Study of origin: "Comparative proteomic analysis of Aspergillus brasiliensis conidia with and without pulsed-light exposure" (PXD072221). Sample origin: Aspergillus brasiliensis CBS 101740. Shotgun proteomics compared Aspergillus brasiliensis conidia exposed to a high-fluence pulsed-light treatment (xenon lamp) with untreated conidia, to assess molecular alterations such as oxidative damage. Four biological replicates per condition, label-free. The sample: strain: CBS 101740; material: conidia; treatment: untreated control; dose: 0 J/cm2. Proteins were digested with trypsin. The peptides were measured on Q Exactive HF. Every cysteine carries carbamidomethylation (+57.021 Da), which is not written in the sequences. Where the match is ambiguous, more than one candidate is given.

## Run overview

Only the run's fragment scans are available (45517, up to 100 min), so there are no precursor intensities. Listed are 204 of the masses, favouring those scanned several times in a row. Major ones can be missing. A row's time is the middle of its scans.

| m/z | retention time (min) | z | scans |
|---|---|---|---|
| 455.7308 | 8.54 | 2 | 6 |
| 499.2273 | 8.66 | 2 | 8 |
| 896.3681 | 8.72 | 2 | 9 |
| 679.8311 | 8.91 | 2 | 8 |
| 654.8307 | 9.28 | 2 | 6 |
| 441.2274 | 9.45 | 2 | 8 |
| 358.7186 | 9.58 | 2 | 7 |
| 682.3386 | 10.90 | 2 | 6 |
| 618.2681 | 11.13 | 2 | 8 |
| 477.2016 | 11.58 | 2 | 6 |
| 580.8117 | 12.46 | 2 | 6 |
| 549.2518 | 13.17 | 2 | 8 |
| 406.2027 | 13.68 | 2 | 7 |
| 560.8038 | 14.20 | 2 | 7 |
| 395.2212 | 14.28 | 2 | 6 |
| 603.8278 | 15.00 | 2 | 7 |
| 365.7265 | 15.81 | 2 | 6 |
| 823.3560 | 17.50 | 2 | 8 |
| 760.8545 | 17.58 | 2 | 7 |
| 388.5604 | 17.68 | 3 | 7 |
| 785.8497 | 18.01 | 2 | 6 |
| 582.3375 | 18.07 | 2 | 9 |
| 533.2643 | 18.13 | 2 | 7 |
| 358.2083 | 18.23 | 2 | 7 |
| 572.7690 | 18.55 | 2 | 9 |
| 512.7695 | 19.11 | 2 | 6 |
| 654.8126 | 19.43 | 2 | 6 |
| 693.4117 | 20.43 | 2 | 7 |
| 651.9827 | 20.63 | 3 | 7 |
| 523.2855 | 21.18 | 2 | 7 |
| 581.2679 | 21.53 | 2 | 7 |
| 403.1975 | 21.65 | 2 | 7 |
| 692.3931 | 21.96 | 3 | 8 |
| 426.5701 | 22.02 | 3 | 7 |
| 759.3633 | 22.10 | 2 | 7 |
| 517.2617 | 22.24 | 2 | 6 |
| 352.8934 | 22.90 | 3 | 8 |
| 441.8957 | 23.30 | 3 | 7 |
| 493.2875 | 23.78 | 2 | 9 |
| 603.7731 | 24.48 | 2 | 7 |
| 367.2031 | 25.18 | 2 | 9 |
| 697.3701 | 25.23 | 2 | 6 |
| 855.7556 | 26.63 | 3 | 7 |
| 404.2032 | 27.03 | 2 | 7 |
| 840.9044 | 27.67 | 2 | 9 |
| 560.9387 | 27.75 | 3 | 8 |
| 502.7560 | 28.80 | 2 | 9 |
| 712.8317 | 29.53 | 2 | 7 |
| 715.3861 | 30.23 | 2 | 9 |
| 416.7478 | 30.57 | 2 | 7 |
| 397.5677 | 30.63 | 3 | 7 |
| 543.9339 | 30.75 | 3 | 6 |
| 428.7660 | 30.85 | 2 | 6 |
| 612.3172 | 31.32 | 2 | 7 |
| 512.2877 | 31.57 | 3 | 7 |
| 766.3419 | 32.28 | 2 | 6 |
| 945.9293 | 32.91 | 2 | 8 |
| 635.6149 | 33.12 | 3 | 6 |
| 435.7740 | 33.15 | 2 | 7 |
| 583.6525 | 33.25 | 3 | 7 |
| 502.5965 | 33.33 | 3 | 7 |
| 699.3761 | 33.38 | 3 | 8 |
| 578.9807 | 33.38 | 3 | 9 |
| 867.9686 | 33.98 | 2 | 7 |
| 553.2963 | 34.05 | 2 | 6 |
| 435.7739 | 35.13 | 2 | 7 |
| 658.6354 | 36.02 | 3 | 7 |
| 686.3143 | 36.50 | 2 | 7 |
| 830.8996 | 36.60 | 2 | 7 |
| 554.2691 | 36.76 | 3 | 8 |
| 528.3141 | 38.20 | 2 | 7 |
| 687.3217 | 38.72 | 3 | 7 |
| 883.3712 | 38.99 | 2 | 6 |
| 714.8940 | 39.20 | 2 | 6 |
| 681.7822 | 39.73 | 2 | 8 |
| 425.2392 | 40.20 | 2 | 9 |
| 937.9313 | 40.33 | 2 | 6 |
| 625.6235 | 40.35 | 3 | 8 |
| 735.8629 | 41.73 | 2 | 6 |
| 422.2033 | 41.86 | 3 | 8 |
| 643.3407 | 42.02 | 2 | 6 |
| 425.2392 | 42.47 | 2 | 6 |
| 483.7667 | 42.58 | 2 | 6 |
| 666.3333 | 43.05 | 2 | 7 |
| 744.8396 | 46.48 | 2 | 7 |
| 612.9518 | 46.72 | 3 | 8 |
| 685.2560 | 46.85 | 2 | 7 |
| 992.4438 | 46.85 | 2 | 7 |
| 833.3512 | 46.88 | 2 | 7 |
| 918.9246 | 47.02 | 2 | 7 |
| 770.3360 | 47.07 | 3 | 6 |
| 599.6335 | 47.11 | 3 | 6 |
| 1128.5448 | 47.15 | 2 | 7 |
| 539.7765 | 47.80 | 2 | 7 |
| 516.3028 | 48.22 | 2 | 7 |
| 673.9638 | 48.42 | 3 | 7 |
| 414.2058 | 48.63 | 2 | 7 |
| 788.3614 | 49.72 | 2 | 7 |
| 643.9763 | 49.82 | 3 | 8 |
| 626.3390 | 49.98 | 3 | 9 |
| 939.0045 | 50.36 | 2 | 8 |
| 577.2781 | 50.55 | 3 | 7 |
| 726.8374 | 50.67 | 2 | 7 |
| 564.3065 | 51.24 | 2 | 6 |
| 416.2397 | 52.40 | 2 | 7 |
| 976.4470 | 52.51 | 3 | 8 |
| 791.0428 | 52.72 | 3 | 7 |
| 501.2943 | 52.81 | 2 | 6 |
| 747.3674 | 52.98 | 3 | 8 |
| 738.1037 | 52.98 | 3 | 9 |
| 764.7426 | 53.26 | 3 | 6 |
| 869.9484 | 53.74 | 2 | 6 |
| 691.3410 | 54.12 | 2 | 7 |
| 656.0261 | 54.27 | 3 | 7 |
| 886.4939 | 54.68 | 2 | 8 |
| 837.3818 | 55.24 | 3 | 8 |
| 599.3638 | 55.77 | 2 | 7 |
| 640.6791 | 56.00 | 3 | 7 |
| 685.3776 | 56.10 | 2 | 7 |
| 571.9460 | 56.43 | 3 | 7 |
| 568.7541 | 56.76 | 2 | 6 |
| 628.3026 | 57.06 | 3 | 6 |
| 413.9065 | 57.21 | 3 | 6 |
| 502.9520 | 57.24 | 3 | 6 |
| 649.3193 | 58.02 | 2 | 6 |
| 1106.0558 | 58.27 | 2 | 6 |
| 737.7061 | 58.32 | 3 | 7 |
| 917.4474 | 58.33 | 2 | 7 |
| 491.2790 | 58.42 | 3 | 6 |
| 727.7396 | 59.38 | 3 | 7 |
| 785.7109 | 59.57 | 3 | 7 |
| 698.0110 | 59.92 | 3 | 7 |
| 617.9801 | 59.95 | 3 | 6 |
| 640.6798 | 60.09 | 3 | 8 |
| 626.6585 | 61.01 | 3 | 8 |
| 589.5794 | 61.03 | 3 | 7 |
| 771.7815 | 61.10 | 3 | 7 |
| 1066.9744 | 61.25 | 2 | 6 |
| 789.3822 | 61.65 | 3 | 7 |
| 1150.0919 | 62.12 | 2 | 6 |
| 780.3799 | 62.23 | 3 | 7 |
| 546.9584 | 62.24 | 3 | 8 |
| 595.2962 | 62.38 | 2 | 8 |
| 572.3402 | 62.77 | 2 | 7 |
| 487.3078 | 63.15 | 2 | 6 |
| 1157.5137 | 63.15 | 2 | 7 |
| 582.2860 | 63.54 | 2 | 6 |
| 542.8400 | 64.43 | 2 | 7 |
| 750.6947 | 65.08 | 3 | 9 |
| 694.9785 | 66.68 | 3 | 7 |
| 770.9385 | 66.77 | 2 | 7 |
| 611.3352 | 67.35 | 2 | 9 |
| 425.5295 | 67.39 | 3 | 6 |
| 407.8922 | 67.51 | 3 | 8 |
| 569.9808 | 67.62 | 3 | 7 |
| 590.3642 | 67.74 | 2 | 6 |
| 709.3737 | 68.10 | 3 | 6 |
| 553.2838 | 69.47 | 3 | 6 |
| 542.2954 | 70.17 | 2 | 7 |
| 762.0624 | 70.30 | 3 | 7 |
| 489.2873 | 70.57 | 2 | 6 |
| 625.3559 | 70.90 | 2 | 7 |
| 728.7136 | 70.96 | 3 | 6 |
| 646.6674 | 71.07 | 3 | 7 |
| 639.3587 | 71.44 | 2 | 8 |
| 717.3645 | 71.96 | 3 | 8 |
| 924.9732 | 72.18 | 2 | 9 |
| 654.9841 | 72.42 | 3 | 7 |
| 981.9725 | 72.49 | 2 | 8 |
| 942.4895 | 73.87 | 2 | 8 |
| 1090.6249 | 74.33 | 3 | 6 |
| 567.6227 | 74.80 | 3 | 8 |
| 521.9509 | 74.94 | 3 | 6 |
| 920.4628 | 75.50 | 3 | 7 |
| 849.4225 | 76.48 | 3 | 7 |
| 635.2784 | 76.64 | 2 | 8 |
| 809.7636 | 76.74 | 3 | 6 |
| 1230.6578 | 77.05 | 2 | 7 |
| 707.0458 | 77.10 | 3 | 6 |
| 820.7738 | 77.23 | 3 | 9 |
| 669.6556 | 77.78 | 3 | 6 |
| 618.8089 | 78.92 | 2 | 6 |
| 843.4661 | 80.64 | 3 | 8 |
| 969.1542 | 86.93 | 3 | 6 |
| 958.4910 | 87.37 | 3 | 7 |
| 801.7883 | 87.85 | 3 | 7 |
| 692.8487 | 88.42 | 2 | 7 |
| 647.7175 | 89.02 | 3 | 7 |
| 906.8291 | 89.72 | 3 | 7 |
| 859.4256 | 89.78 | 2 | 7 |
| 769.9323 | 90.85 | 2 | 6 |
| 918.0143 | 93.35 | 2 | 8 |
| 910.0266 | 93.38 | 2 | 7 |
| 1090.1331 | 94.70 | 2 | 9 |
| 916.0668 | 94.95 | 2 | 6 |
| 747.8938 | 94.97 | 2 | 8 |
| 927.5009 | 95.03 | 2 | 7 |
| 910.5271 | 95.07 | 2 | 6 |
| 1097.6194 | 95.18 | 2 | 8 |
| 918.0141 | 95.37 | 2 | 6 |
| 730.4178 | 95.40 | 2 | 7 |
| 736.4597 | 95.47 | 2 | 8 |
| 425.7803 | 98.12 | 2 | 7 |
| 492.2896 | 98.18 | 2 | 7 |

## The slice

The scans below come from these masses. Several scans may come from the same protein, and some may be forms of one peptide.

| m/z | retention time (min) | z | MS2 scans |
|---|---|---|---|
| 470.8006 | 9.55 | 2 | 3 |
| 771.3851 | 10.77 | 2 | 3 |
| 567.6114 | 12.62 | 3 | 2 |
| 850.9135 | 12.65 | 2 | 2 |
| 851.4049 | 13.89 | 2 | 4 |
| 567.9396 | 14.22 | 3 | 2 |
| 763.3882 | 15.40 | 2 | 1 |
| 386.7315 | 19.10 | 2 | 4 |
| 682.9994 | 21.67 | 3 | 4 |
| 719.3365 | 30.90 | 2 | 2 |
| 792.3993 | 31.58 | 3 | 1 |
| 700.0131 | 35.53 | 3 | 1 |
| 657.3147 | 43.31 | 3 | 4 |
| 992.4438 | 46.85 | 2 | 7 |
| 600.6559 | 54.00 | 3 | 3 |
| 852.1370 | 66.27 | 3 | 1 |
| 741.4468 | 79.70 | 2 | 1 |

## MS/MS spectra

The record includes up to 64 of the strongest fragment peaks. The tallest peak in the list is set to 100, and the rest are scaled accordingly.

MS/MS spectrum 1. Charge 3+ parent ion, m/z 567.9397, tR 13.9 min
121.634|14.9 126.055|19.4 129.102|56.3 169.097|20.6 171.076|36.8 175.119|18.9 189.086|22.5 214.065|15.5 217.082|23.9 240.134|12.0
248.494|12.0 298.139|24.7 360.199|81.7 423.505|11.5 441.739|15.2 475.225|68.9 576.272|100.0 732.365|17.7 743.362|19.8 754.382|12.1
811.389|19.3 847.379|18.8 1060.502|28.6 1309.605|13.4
Best hit: ESPAEKGGVDGVTN(+0.98)GGAR (confidence 90%)
Protein: Uncharacterized protein (ASPBRDRAFT_119451, A0A1L9USW0)
Assignments: y1 = 175.119 | y4 = 360.199 | y5 = 475.225 | y6 = 576.272 | y8 = 732.365 | y12 = 1060.502 | y16++ = 743.362 | b2 = 217.082 | a2 = 189.086 | int. PA = 169.097 | int. PAE = 298.139

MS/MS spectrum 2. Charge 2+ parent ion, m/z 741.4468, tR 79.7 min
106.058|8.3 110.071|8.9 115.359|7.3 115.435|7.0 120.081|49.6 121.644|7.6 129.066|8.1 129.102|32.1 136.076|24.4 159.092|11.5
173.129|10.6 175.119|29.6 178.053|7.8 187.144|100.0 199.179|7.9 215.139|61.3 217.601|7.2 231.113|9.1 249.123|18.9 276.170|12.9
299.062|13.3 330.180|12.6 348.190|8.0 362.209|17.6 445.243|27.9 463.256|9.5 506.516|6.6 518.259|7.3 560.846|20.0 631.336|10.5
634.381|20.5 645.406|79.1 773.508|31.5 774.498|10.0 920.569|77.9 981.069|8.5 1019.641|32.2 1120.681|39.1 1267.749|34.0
Best hit: TLFTVFKPLLFR (confidence 99%)
Protein: Uncharacterized protein (ASPBRDRAFT_119451, A0A1L9USW0)
Assignments: y1 = 175.119 | y5 = 645.406 | y6 = 773.508 | y7 = 920.569 | y8 = 1019.641 | y9 = 1120.681 | y9++ = 560.846 | y10 = 1267.749 | y10++ = 634.381 | b2 = 215.139 | b3 = 362.209 | b4 = 463.256 | b4-H2O = 445.243 | a2 = 187.144 | int. FT-H2O = 231.113 | int. FT = 249.123 | int. FK = 276.170 | int. FTV-H2O = 330.180 | int. FTV = 348.190 | F immonium = 120.081

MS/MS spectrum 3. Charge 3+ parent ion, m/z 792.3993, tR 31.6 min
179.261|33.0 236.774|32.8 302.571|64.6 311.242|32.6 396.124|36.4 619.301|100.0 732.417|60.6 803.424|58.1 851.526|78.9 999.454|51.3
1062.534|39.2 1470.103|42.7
Best hit: ITNVNQTNGGVTNGTTAITQNEK (confidence 60%); other (confidence 40%)
Protein: Uncharacterized protein (ASPBRDRAFT_119451, A0A1L9USW0), if the peptide is right
Assignments: y5 = 619.301 | y7 = 803.424 | y10 = 1062.534

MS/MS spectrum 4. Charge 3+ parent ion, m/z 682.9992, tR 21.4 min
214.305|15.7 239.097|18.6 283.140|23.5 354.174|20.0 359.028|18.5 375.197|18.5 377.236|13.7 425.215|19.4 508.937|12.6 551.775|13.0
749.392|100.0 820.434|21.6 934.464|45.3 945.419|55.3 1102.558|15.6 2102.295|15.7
Best hit: KAQEASSQDPANAPNIYSR (confidence 90%)
Protein: Uncharacterized protein (ASPBRDRAFT_119451, A0A1L9USW0)
Assignments: y3 = 425.215 | y6 = 749.392 | y6++ = 375.197 | y7 = 820.434 | y8 = 934.464 | y10 = 1102.558 | y10++ = 551.775 | b9 = 945.419 | int. PAN = 283.140 | int. PANA = 354.174

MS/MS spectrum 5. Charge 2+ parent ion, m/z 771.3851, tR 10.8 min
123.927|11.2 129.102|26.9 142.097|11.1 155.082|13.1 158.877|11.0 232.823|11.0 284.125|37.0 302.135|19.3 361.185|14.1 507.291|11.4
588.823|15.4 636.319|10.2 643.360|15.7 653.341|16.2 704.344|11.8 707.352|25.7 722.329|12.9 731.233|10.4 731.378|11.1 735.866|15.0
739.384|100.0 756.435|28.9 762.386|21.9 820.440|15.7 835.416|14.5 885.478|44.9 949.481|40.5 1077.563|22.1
Best hit: ATEYKELAM(+15.99)KGER (confidence 99%)
Protein: Uncharacterized protein (ASPBRDRAFT_119451, A0A1L9USW0)
Assignments: y3 = 361.185 | y5 = 636.319 | y6 = 707.352 | y7 = 820.440 | y8 = 949.481 | y9 = 1077.563 | y12++ = 735.866 | b3 = 302.135 | b6 = 722.329 | b7 = 835.416 | y7-CH4SO = 756.435 | y8-CH4SO = 885.478 | b2-H2O = 155.082 | b3-H2O = 284.125 | prec-CH4SO++ = 739.384 | prec-H2O++ = 762.386

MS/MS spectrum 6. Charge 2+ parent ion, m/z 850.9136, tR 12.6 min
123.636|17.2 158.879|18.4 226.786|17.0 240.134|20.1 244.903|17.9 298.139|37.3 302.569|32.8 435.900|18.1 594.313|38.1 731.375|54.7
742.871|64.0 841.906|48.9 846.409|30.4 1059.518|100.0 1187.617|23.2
Against scan 1, this peptide measures about 0.98 Da lighter. Shifted by that mass, divided by the ion's charge: scan 1's y8 to 731.375, y12 to 1059.518, y16++ to 742.871.
Best hit: ESPAEKGGVDGVTNGGAR (confidence 90%)
Protein: Uncharacterized protein (ASPBRDRAFT_119451, A0A1L9USW0)
Assignments: y8 = 731.375 | y9 = 846.409 | y12 = 1059.518 | y13 = 1187.617 | y13++ = 594.313 | y16++ = 742.871 | prec-H2O++ = 841.906 | int. PAE = 298.139

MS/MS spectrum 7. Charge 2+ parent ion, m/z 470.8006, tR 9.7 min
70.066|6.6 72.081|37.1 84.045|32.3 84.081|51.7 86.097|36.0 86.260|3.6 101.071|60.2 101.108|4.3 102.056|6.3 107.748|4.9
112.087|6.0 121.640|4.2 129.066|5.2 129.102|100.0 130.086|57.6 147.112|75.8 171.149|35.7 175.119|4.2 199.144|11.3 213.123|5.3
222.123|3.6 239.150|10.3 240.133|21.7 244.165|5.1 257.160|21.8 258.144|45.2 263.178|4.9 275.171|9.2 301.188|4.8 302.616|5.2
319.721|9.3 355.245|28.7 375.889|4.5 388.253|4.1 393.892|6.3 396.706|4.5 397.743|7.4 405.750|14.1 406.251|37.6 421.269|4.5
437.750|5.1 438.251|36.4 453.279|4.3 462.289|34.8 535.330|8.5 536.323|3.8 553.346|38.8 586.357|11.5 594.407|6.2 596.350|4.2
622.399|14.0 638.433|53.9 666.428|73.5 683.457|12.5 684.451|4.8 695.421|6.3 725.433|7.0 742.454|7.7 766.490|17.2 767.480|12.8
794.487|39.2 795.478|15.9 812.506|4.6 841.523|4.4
Best hit: VVRPTLQK (confidence 99%)
Protein: Uncharacterized protein (ASPBRDRAFT_119451, A0A1L9USW0)
Assignments: y1 = 147.112 | y2 = 275.171 | y3 = 388.253 | y5 = 586.357 | y6 = 742.454 | y7 = 841.523 | y7++ = 421.269 | b2 = 199.144 | b3 = 355.245 | b5 = 553.346 | b6 = 666.428 | b7 = 794.487 | b7++ = 397.743 | y1-H2O = 129.102 | y1-NH3 = 130.086 | y2-H2O = 257.160 | y2-NH3 = 258.144 | y6-NH3 = 725.433 | b5-H2O = 535.330 | b5-NH3 = 536.323 | a2 = 171.149 | a6 = 638.433 | a7 = 766.490 | prec-NH3++ = 462.289 | P immonium = 70.066 | V immonium = 72.081 | Q-NH3 immonium = 84.045 | K-NH3 immonium = 84.081 | L/I immonium = 86.097 | Q immonium = 101.071 | K immonium = 101.108 | R-NH3 immonium = 112.087

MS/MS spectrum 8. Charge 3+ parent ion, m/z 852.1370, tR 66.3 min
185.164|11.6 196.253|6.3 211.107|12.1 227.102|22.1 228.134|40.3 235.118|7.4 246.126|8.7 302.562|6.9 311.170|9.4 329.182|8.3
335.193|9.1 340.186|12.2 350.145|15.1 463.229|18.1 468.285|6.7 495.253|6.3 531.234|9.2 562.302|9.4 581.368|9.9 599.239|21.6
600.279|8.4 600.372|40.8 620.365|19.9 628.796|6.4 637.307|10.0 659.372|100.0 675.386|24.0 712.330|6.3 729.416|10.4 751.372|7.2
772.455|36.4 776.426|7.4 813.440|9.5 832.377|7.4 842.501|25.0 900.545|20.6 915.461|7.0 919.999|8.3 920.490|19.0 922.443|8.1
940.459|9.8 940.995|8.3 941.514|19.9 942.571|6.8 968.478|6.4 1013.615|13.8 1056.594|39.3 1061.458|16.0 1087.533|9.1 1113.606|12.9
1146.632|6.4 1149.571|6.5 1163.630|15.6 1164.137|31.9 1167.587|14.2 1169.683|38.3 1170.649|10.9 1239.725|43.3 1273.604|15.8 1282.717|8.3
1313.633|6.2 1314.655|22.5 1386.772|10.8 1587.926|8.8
Best hit: VQTATTLHDSLFPEIKLPGGISTK isolated at M+1 (confidence 90%)
Protein: Uncharacterized protein (ASPBRDRAFT_119451, A0A1L9USW0)
Assignments: y3 = 335.193 | y7 = 659.372 | y8 = 772.455 | y9 = 900.545 | y10 = 1013.615 | y12 = 1239.725 | y12++ = 620.365 | y13 = 1386.772 | y17++ = 919.999 | y22++ = 1163.630 | b2 = 228.134 | b3 = 329.182 | b11 = 1167.587 | b12 = 1314.655 | b2-NH3 = 211.107 | b3-H2O = 311.170 | b11-H2O = 1149.571 | int. PEI = 340.186 | y22++ M+1 = 1164.137

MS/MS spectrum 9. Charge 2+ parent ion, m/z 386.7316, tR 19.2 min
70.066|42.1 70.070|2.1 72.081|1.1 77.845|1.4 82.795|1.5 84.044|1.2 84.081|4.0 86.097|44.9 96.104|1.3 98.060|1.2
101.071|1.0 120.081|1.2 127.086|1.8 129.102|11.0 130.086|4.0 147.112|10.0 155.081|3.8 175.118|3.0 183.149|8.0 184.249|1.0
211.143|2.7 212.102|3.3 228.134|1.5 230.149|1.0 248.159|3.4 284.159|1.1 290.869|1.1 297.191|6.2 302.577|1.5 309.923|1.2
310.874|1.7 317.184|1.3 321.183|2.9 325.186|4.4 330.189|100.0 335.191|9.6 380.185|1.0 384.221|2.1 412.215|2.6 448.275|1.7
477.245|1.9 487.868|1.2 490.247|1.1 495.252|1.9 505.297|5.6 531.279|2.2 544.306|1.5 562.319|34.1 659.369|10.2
Best hit: LPGGISTK (confidence 99%)
Protein: Uncharacterized protein (ASPBRDRAFT_119451, A0A1L9USW0)
Assignments: y1 = 147.112 | y2 = 248.159 | y3 = 335.191 | y4 = 448.275 | y5 = 505.297 | y6 = 562.319 | y7 = 659.369 | y7++ = 330.189 | b2 = 211.143 | b4 = 325.186 | y1-H2O = 129.102 | y1-NH3 = 130.086 | y2-H2O = 230.149 | y3-H2O = 317.184 | y6-H2O = 544.306 | y7-H2O++ = 321.183 | a2 = 183.149 | a4 = 297.191 | int. PG-CO = 127.086 | int. PG = 155.081 | int. PGG = 212.102 | int. GGI = 228.134 | int. PGGIS = 412.215 | P immonium = 70.066 | K-NH3 immonium = 84.081 | L/I immonium = 86.097

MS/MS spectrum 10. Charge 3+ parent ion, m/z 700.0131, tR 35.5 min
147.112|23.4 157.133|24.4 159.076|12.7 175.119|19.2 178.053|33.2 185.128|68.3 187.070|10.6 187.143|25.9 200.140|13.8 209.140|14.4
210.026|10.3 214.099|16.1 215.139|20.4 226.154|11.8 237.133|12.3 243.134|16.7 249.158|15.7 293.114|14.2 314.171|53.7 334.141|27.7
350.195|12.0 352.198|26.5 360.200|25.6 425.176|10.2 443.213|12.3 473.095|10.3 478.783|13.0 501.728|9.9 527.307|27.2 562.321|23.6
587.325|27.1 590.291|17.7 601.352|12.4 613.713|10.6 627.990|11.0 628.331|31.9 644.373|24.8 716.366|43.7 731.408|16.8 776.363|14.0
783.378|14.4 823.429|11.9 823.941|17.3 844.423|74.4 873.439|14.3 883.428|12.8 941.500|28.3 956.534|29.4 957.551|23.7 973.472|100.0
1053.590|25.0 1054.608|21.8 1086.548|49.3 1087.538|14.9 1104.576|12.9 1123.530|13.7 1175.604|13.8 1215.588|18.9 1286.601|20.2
Best hit: DAFAKGDAFAYEIHSEAKK (confidence 99%)
Protein: Uncharacterized protein (ASPBRDRAFT_119451, A0A1L9USW0)
Assignments: y1 = 147.112 | y5 = 562.321 | y6++ = 350.195 | y8 = 941.500 | y9 = 1104.576 | y10 = 1175.604 | y14++ = 783.378 | b2 = 187.070 | b3 = 334.141 | b6 = 590.291 | b8 = 776.363 | y9-H2O = 1086.548 | y9-NH3 = 1087.538 | a2 = 159.076 | int. HSEA = 425.176

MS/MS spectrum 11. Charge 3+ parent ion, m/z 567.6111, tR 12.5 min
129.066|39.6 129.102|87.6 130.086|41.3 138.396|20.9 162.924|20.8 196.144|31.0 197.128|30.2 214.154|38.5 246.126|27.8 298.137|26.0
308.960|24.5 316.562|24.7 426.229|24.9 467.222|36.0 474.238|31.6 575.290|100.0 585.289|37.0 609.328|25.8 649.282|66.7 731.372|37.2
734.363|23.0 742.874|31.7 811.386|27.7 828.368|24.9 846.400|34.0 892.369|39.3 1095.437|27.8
The same neutral mass as scan 6, at another charge and at about the same time. Recurring here: scan 6's y8, y9 and y16++.
Best hit: ESPAEKGGVDGVTNGGAR (confidence 90%)
Protein: Uncharacterized protein (ASPBRDRAFT_119451, A0A1L9USW0)
Assignments: y5 = 474.238 | y6 = 575.290 | y8 = 731.372 | y9 = 846.400 | y16++ = 742.874 | y16-NH3++ = 734.363 | int. PAE = 298.137 | int. PAEK = 426.229

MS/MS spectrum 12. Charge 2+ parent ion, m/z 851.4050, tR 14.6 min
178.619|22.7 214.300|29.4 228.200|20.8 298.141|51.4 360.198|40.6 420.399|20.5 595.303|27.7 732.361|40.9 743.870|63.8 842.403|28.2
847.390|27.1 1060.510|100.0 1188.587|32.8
The same neutral mass as scan 1, in a different charge state. The peaks in common include scan 1's y4, y8 and y12.
Best hit: ESPAEKGGVDGVTN(+0.98)GGAR (confidence 90%)
Protein: Uncharacterized protein (ASPBRDRAFT_119451, A0A1L9USW0)
Assignments: y4 = 360.198 | y8 = 732.361 | y9 = 847.390 | y12 = 1060.510 | y13 = 1188.587 | prec-H2O++ = 842.403 | int. PAE = 298.141

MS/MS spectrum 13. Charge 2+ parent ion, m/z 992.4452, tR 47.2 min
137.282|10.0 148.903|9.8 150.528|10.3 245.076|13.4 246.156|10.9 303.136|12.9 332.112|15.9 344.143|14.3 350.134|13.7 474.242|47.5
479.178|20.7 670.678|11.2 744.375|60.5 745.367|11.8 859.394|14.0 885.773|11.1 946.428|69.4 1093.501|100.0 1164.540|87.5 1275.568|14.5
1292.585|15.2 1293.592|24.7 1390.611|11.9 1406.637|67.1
Best hit: FSDEVNQAFSDGNVGGNAR (confidence 99%)
Protein: Uncharacterized protein (ASPBRDRAFT_119451, A0A1L9USW0)
Assignments: y2 = 246.156 | y5 = 474.242 | y8 = 744.375 | y9 = 859.394 | y10 = 946.428 | y11 = 1093.501 | y12 = 1164.540 | y13 = 1292.585 | y14 = 1406.637 | b3 = 350.134 | b4 = 479.178 | y13-NH3 = 1275.568 | int. DE = 245.076 | int. DEV = 344.143

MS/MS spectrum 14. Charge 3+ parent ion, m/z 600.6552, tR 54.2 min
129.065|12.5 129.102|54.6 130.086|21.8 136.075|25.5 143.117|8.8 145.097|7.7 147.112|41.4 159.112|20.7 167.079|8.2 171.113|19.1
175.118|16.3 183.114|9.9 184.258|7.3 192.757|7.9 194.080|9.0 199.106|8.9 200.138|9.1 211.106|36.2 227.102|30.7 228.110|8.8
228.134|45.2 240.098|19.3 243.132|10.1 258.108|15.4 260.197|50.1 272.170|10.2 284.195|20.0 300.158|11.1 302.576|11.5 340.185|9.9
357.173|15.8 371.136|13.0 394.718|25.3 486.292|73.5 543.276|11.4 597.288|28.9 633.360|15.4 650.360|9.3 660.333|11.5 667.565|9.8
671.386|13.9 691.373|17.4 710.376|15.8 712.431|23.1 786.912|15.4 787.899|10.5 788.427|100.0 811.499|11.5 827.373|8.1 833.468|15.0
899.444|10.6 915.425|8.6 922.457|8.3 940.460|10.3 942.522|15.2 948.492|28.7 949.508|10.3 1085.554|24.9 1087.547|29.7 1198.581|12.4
Best hit: VQTATTLHDSLFPEIK (confidence 99%)
Protein: Uncharacterized protein (ASPBRDRAFT_119451, A0A1L9USW0)
Assignments: y1 = 147.112 | y2 = 260.197 | y4 = 486.292 | y5 = 633.360 | y7 = 833.468 | y8 = 948.492 | y9 = 1085.554 | y9++ = 543.276 | y11++ = 650.360 | y14++ = 786.912 | b2 = 228.134 | y1-H2O = 129.102 | y1-NH3 = 130.086 | b2-NH3 = 211.106 | a2 = 200.138 | int. PEI = 340.185

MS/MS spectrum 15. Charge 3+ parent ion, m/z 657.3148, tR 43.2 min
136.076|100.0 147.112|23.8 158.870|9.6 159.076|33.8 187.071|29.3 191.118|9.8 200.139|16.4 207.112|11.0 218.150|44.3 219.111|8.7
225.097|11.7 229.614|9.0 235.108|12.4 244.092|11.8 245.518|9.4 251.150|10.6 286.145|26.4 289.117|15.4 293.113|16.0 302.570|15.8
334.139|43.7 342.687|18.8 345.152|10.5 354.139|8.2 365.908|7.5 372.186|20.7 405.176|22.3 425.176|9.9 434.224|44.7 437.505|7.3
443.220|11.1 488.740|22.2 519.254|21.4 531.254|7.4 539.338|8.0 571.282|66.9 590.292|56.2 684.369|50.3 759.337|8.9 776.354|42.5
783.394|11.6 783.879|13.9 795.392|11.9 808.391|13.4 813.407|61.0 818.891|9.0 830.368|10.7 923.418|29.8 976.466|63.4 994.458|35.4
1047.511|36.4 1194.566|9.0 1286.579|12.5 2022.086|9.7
Compared with scan 10, the neutral mass is about 128.09 Da lighter. The peaks in common include scan 10's b2, b3, b6, b8 and y1. Shifted by that mass, divided by the ion's charge: scan 10's y5 to 434.224 (y4 here), y6++ to 286.145 (y5++ here), y8 to 813.407 (y7 here), y9 to 976.466 (y8 here), y10 to 1047.511 (y9 here).
Best hit: DAFAKGDAFAYEIHSEAK (confidence 99%)
Protein: Uncharacterized protein (ASPBRDRAFT_119451, A0A1L9USW0)
Assignments: y1 = 147.112 | y2 = 218.150 | y4 = 434.224 | y5 = 571.282 | y5++ = 286.145 | y6 = 684.369 | y6++ = 342.687 | y7 = 813.407 | y8 = 976.466 | y8++ = 488.740 | y9 = 1047.511 | y10 = 1194.566 | y15++ = 818.891 | b2 = 187.071 | b3 = 334.139 | b4 = 405.176 | b6 = 590.292 | b8 = 776.354 | b9 = 923.418 | b10 = 994.458 | b12 = 1286.579 | y2-H2O = 200.139 | y7-H2O = 795.392 | b8-NH3 = 759.337 | a2 = 159.076 | int. AF-CO = 191.118 | int. AY-CO = 207.112 | int. AF = 219.111 | int. HS = 225.097 | int. AY = 235.108 | int. GDA = 244.092 | int. IH = 251.150 | int. YE = 293.113 | int. HSE = 354.139 | int. AKGD = 372.186 | int. HSEA = 425.176 | Y immonium = 136.076

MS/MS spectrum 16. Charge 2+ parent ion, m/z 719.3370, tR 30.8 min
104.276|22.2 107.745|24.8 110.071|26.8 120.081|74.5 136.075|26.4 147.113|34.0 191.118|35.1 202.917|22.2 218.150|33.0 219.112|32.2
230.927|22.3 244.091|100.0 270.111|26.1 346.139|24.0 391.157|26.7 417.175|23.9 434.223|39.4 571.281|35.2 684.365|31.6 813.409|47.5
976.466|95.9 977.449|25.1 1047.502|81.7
Compared with scan 15, this peptide measures about 532.26 Da lighter. Shared peaks include scan 15's y1, y2, y4, y5, y6, y7, y8 and y9. Shifted by that mass: scan 15's b8 to 244.091 (b3 here), b9 to 391.157 (b4 here).
Best hit: GDAFAYEIHSEAK (confidence 99%)
Protein: Uncharacterized protein (ASPBRDRAFT_119451, A0A1L9USW0)
Assignments: y1 = 147.113 | y2 = 218.150 | y4 = 434.223 | y5 = 571.281 | y6 = 684.365 | y7 = 813.409 | y8 = 976.466 | y9 = 1047.502 | b3 = 244.091 | b4 = 391.157 | int. AF-CO = 191.118 | int. AF = 219.112 | H immonium = 110.071 | F immonium = 120.081 | Y immonium = 136.075

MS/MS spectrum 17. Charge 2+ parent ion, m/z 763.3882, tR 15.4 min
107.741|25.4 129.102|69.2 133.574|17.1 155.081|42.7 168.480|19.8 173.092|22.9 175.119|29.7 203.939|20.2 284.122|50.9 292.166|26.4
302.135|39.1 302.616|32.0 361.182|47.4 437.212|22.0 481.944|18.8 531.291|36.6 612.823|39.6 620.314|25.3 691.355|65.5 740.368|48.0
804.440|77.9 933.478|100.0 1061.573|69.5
Compared with scan 5, the neutral mass is about 15.99 Da lighter. Recurring here: scan 5's b3 and y3. Moved by the same mass: scan 5's y5 to 620.314, y6 to 691.355, y7 to 804.440, y8 to 933.478, y9 to 1061.573.
Best hit: ATEYKELAMKGER (confidence 99%)
Protein: Uncharacterized protein (ASPBRDRAFT_119451, A0A1L9USW0)
Assignments: y1 = 175.119 | y3 = 361.182 | y5 = 620.314 | y6 = 691.355 | y7 = 804.440 | y8 = 933.478 | y9 = 1061.573 | y9++ = 531.291 | y10++ = 612.823 | b2 = 173.092 | b3 = 302.135 | b2-H2O = 155.081 | b3-H2O = 284.122 | int. YK = 292.166

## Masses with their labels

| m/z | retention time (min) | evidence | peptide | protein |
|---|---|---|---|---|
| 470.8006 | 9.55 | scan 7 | VVRPTLQK | Uncharacterized protein (A0A1L9USW0) |
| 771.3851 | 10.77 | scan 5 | ATEYKELAM(+15.99)KGER | Uncharacterized protein (A0A1L9USW0) |
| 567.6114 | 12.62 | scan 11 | ESPAEKGGVDGVTNGGAR | Uncharacterized protein (A0A1L9USW0) |
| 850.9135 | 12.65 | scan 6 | ESPAEKGGVDGVTNGGAR | Uncharacterized protein (A0A1L9USW0) |
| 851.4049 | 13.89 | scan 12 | ESPAEKGGVDGVTN(+0.98)GGAR | Uncharacterized protein (A0A1L9USW0) |
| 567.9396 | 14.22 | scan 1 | ESPAEKGGVDGVTN(+0.98)GGAR | Uncharacterized protein (A0A1L9USW0) |
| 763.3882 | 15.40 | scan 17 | ATEYKELAMKGER | Uncharacterized protein (A0A1L9USW0) |
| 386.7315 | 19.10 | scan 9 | LPGGISTK | Uncharacterized protein (A0A1L9USW0) |
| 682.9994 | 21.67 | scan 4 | KAQEASSQDPANAPNIYSR | Uncharacterized protein (A0A1L9USW0) |
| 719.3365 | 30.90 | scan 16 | GDAFAYEIHSEAK | Uncharacterized protein (A0A1L9USW0) |
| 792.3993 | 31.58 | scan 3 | ITNVNQTNGGVTNGTTAITQNEK (uncertain) | Uncharacterized protein (A0A1L9USW0), if the peptide is right |
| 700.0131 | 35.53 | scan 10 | DAFAKGDAFAYEIHSEAKK | Uncharacterized protein (A0A1L9USW0) |
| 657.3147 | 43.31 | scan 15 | DAFAKGDAFAYEIHSEAK | Uncharacterized protein (A0A1L9USW0) |
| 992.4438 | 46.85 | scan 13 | FSDEVNQAFSDGNVGGNAR | Uncharacterized protein (A0A1L9USW0) |
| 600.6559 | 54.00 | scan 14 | VQTATTLHDSLFPEIK | Uncharacterized protein (A0A1L9USW0) |
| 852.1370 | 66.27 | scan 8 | VQTATTLHDSLFPEIKLPGGISTK isolated at M+1 | Uncharacterized protein (A0A1L9USW0) |
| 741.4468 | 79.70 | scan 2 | TLFTVFKPLLFR | Uncharacterized protein (A0A1L9USW0) |

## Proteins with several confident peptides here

- Scans 1, 2, 4, 5, 6, 7, 8, 9, 10, 11, 12, 13, 14, 15, 16 and 17: 12 peptides of Uncharacterized protein (ASPBRDRAFT_119451, A0A1L9USW0). These scans cover residues 637-656, 664-700, 726-762, 790-807 and 876-894 of its 909 residues. Scan 3 may belong here too.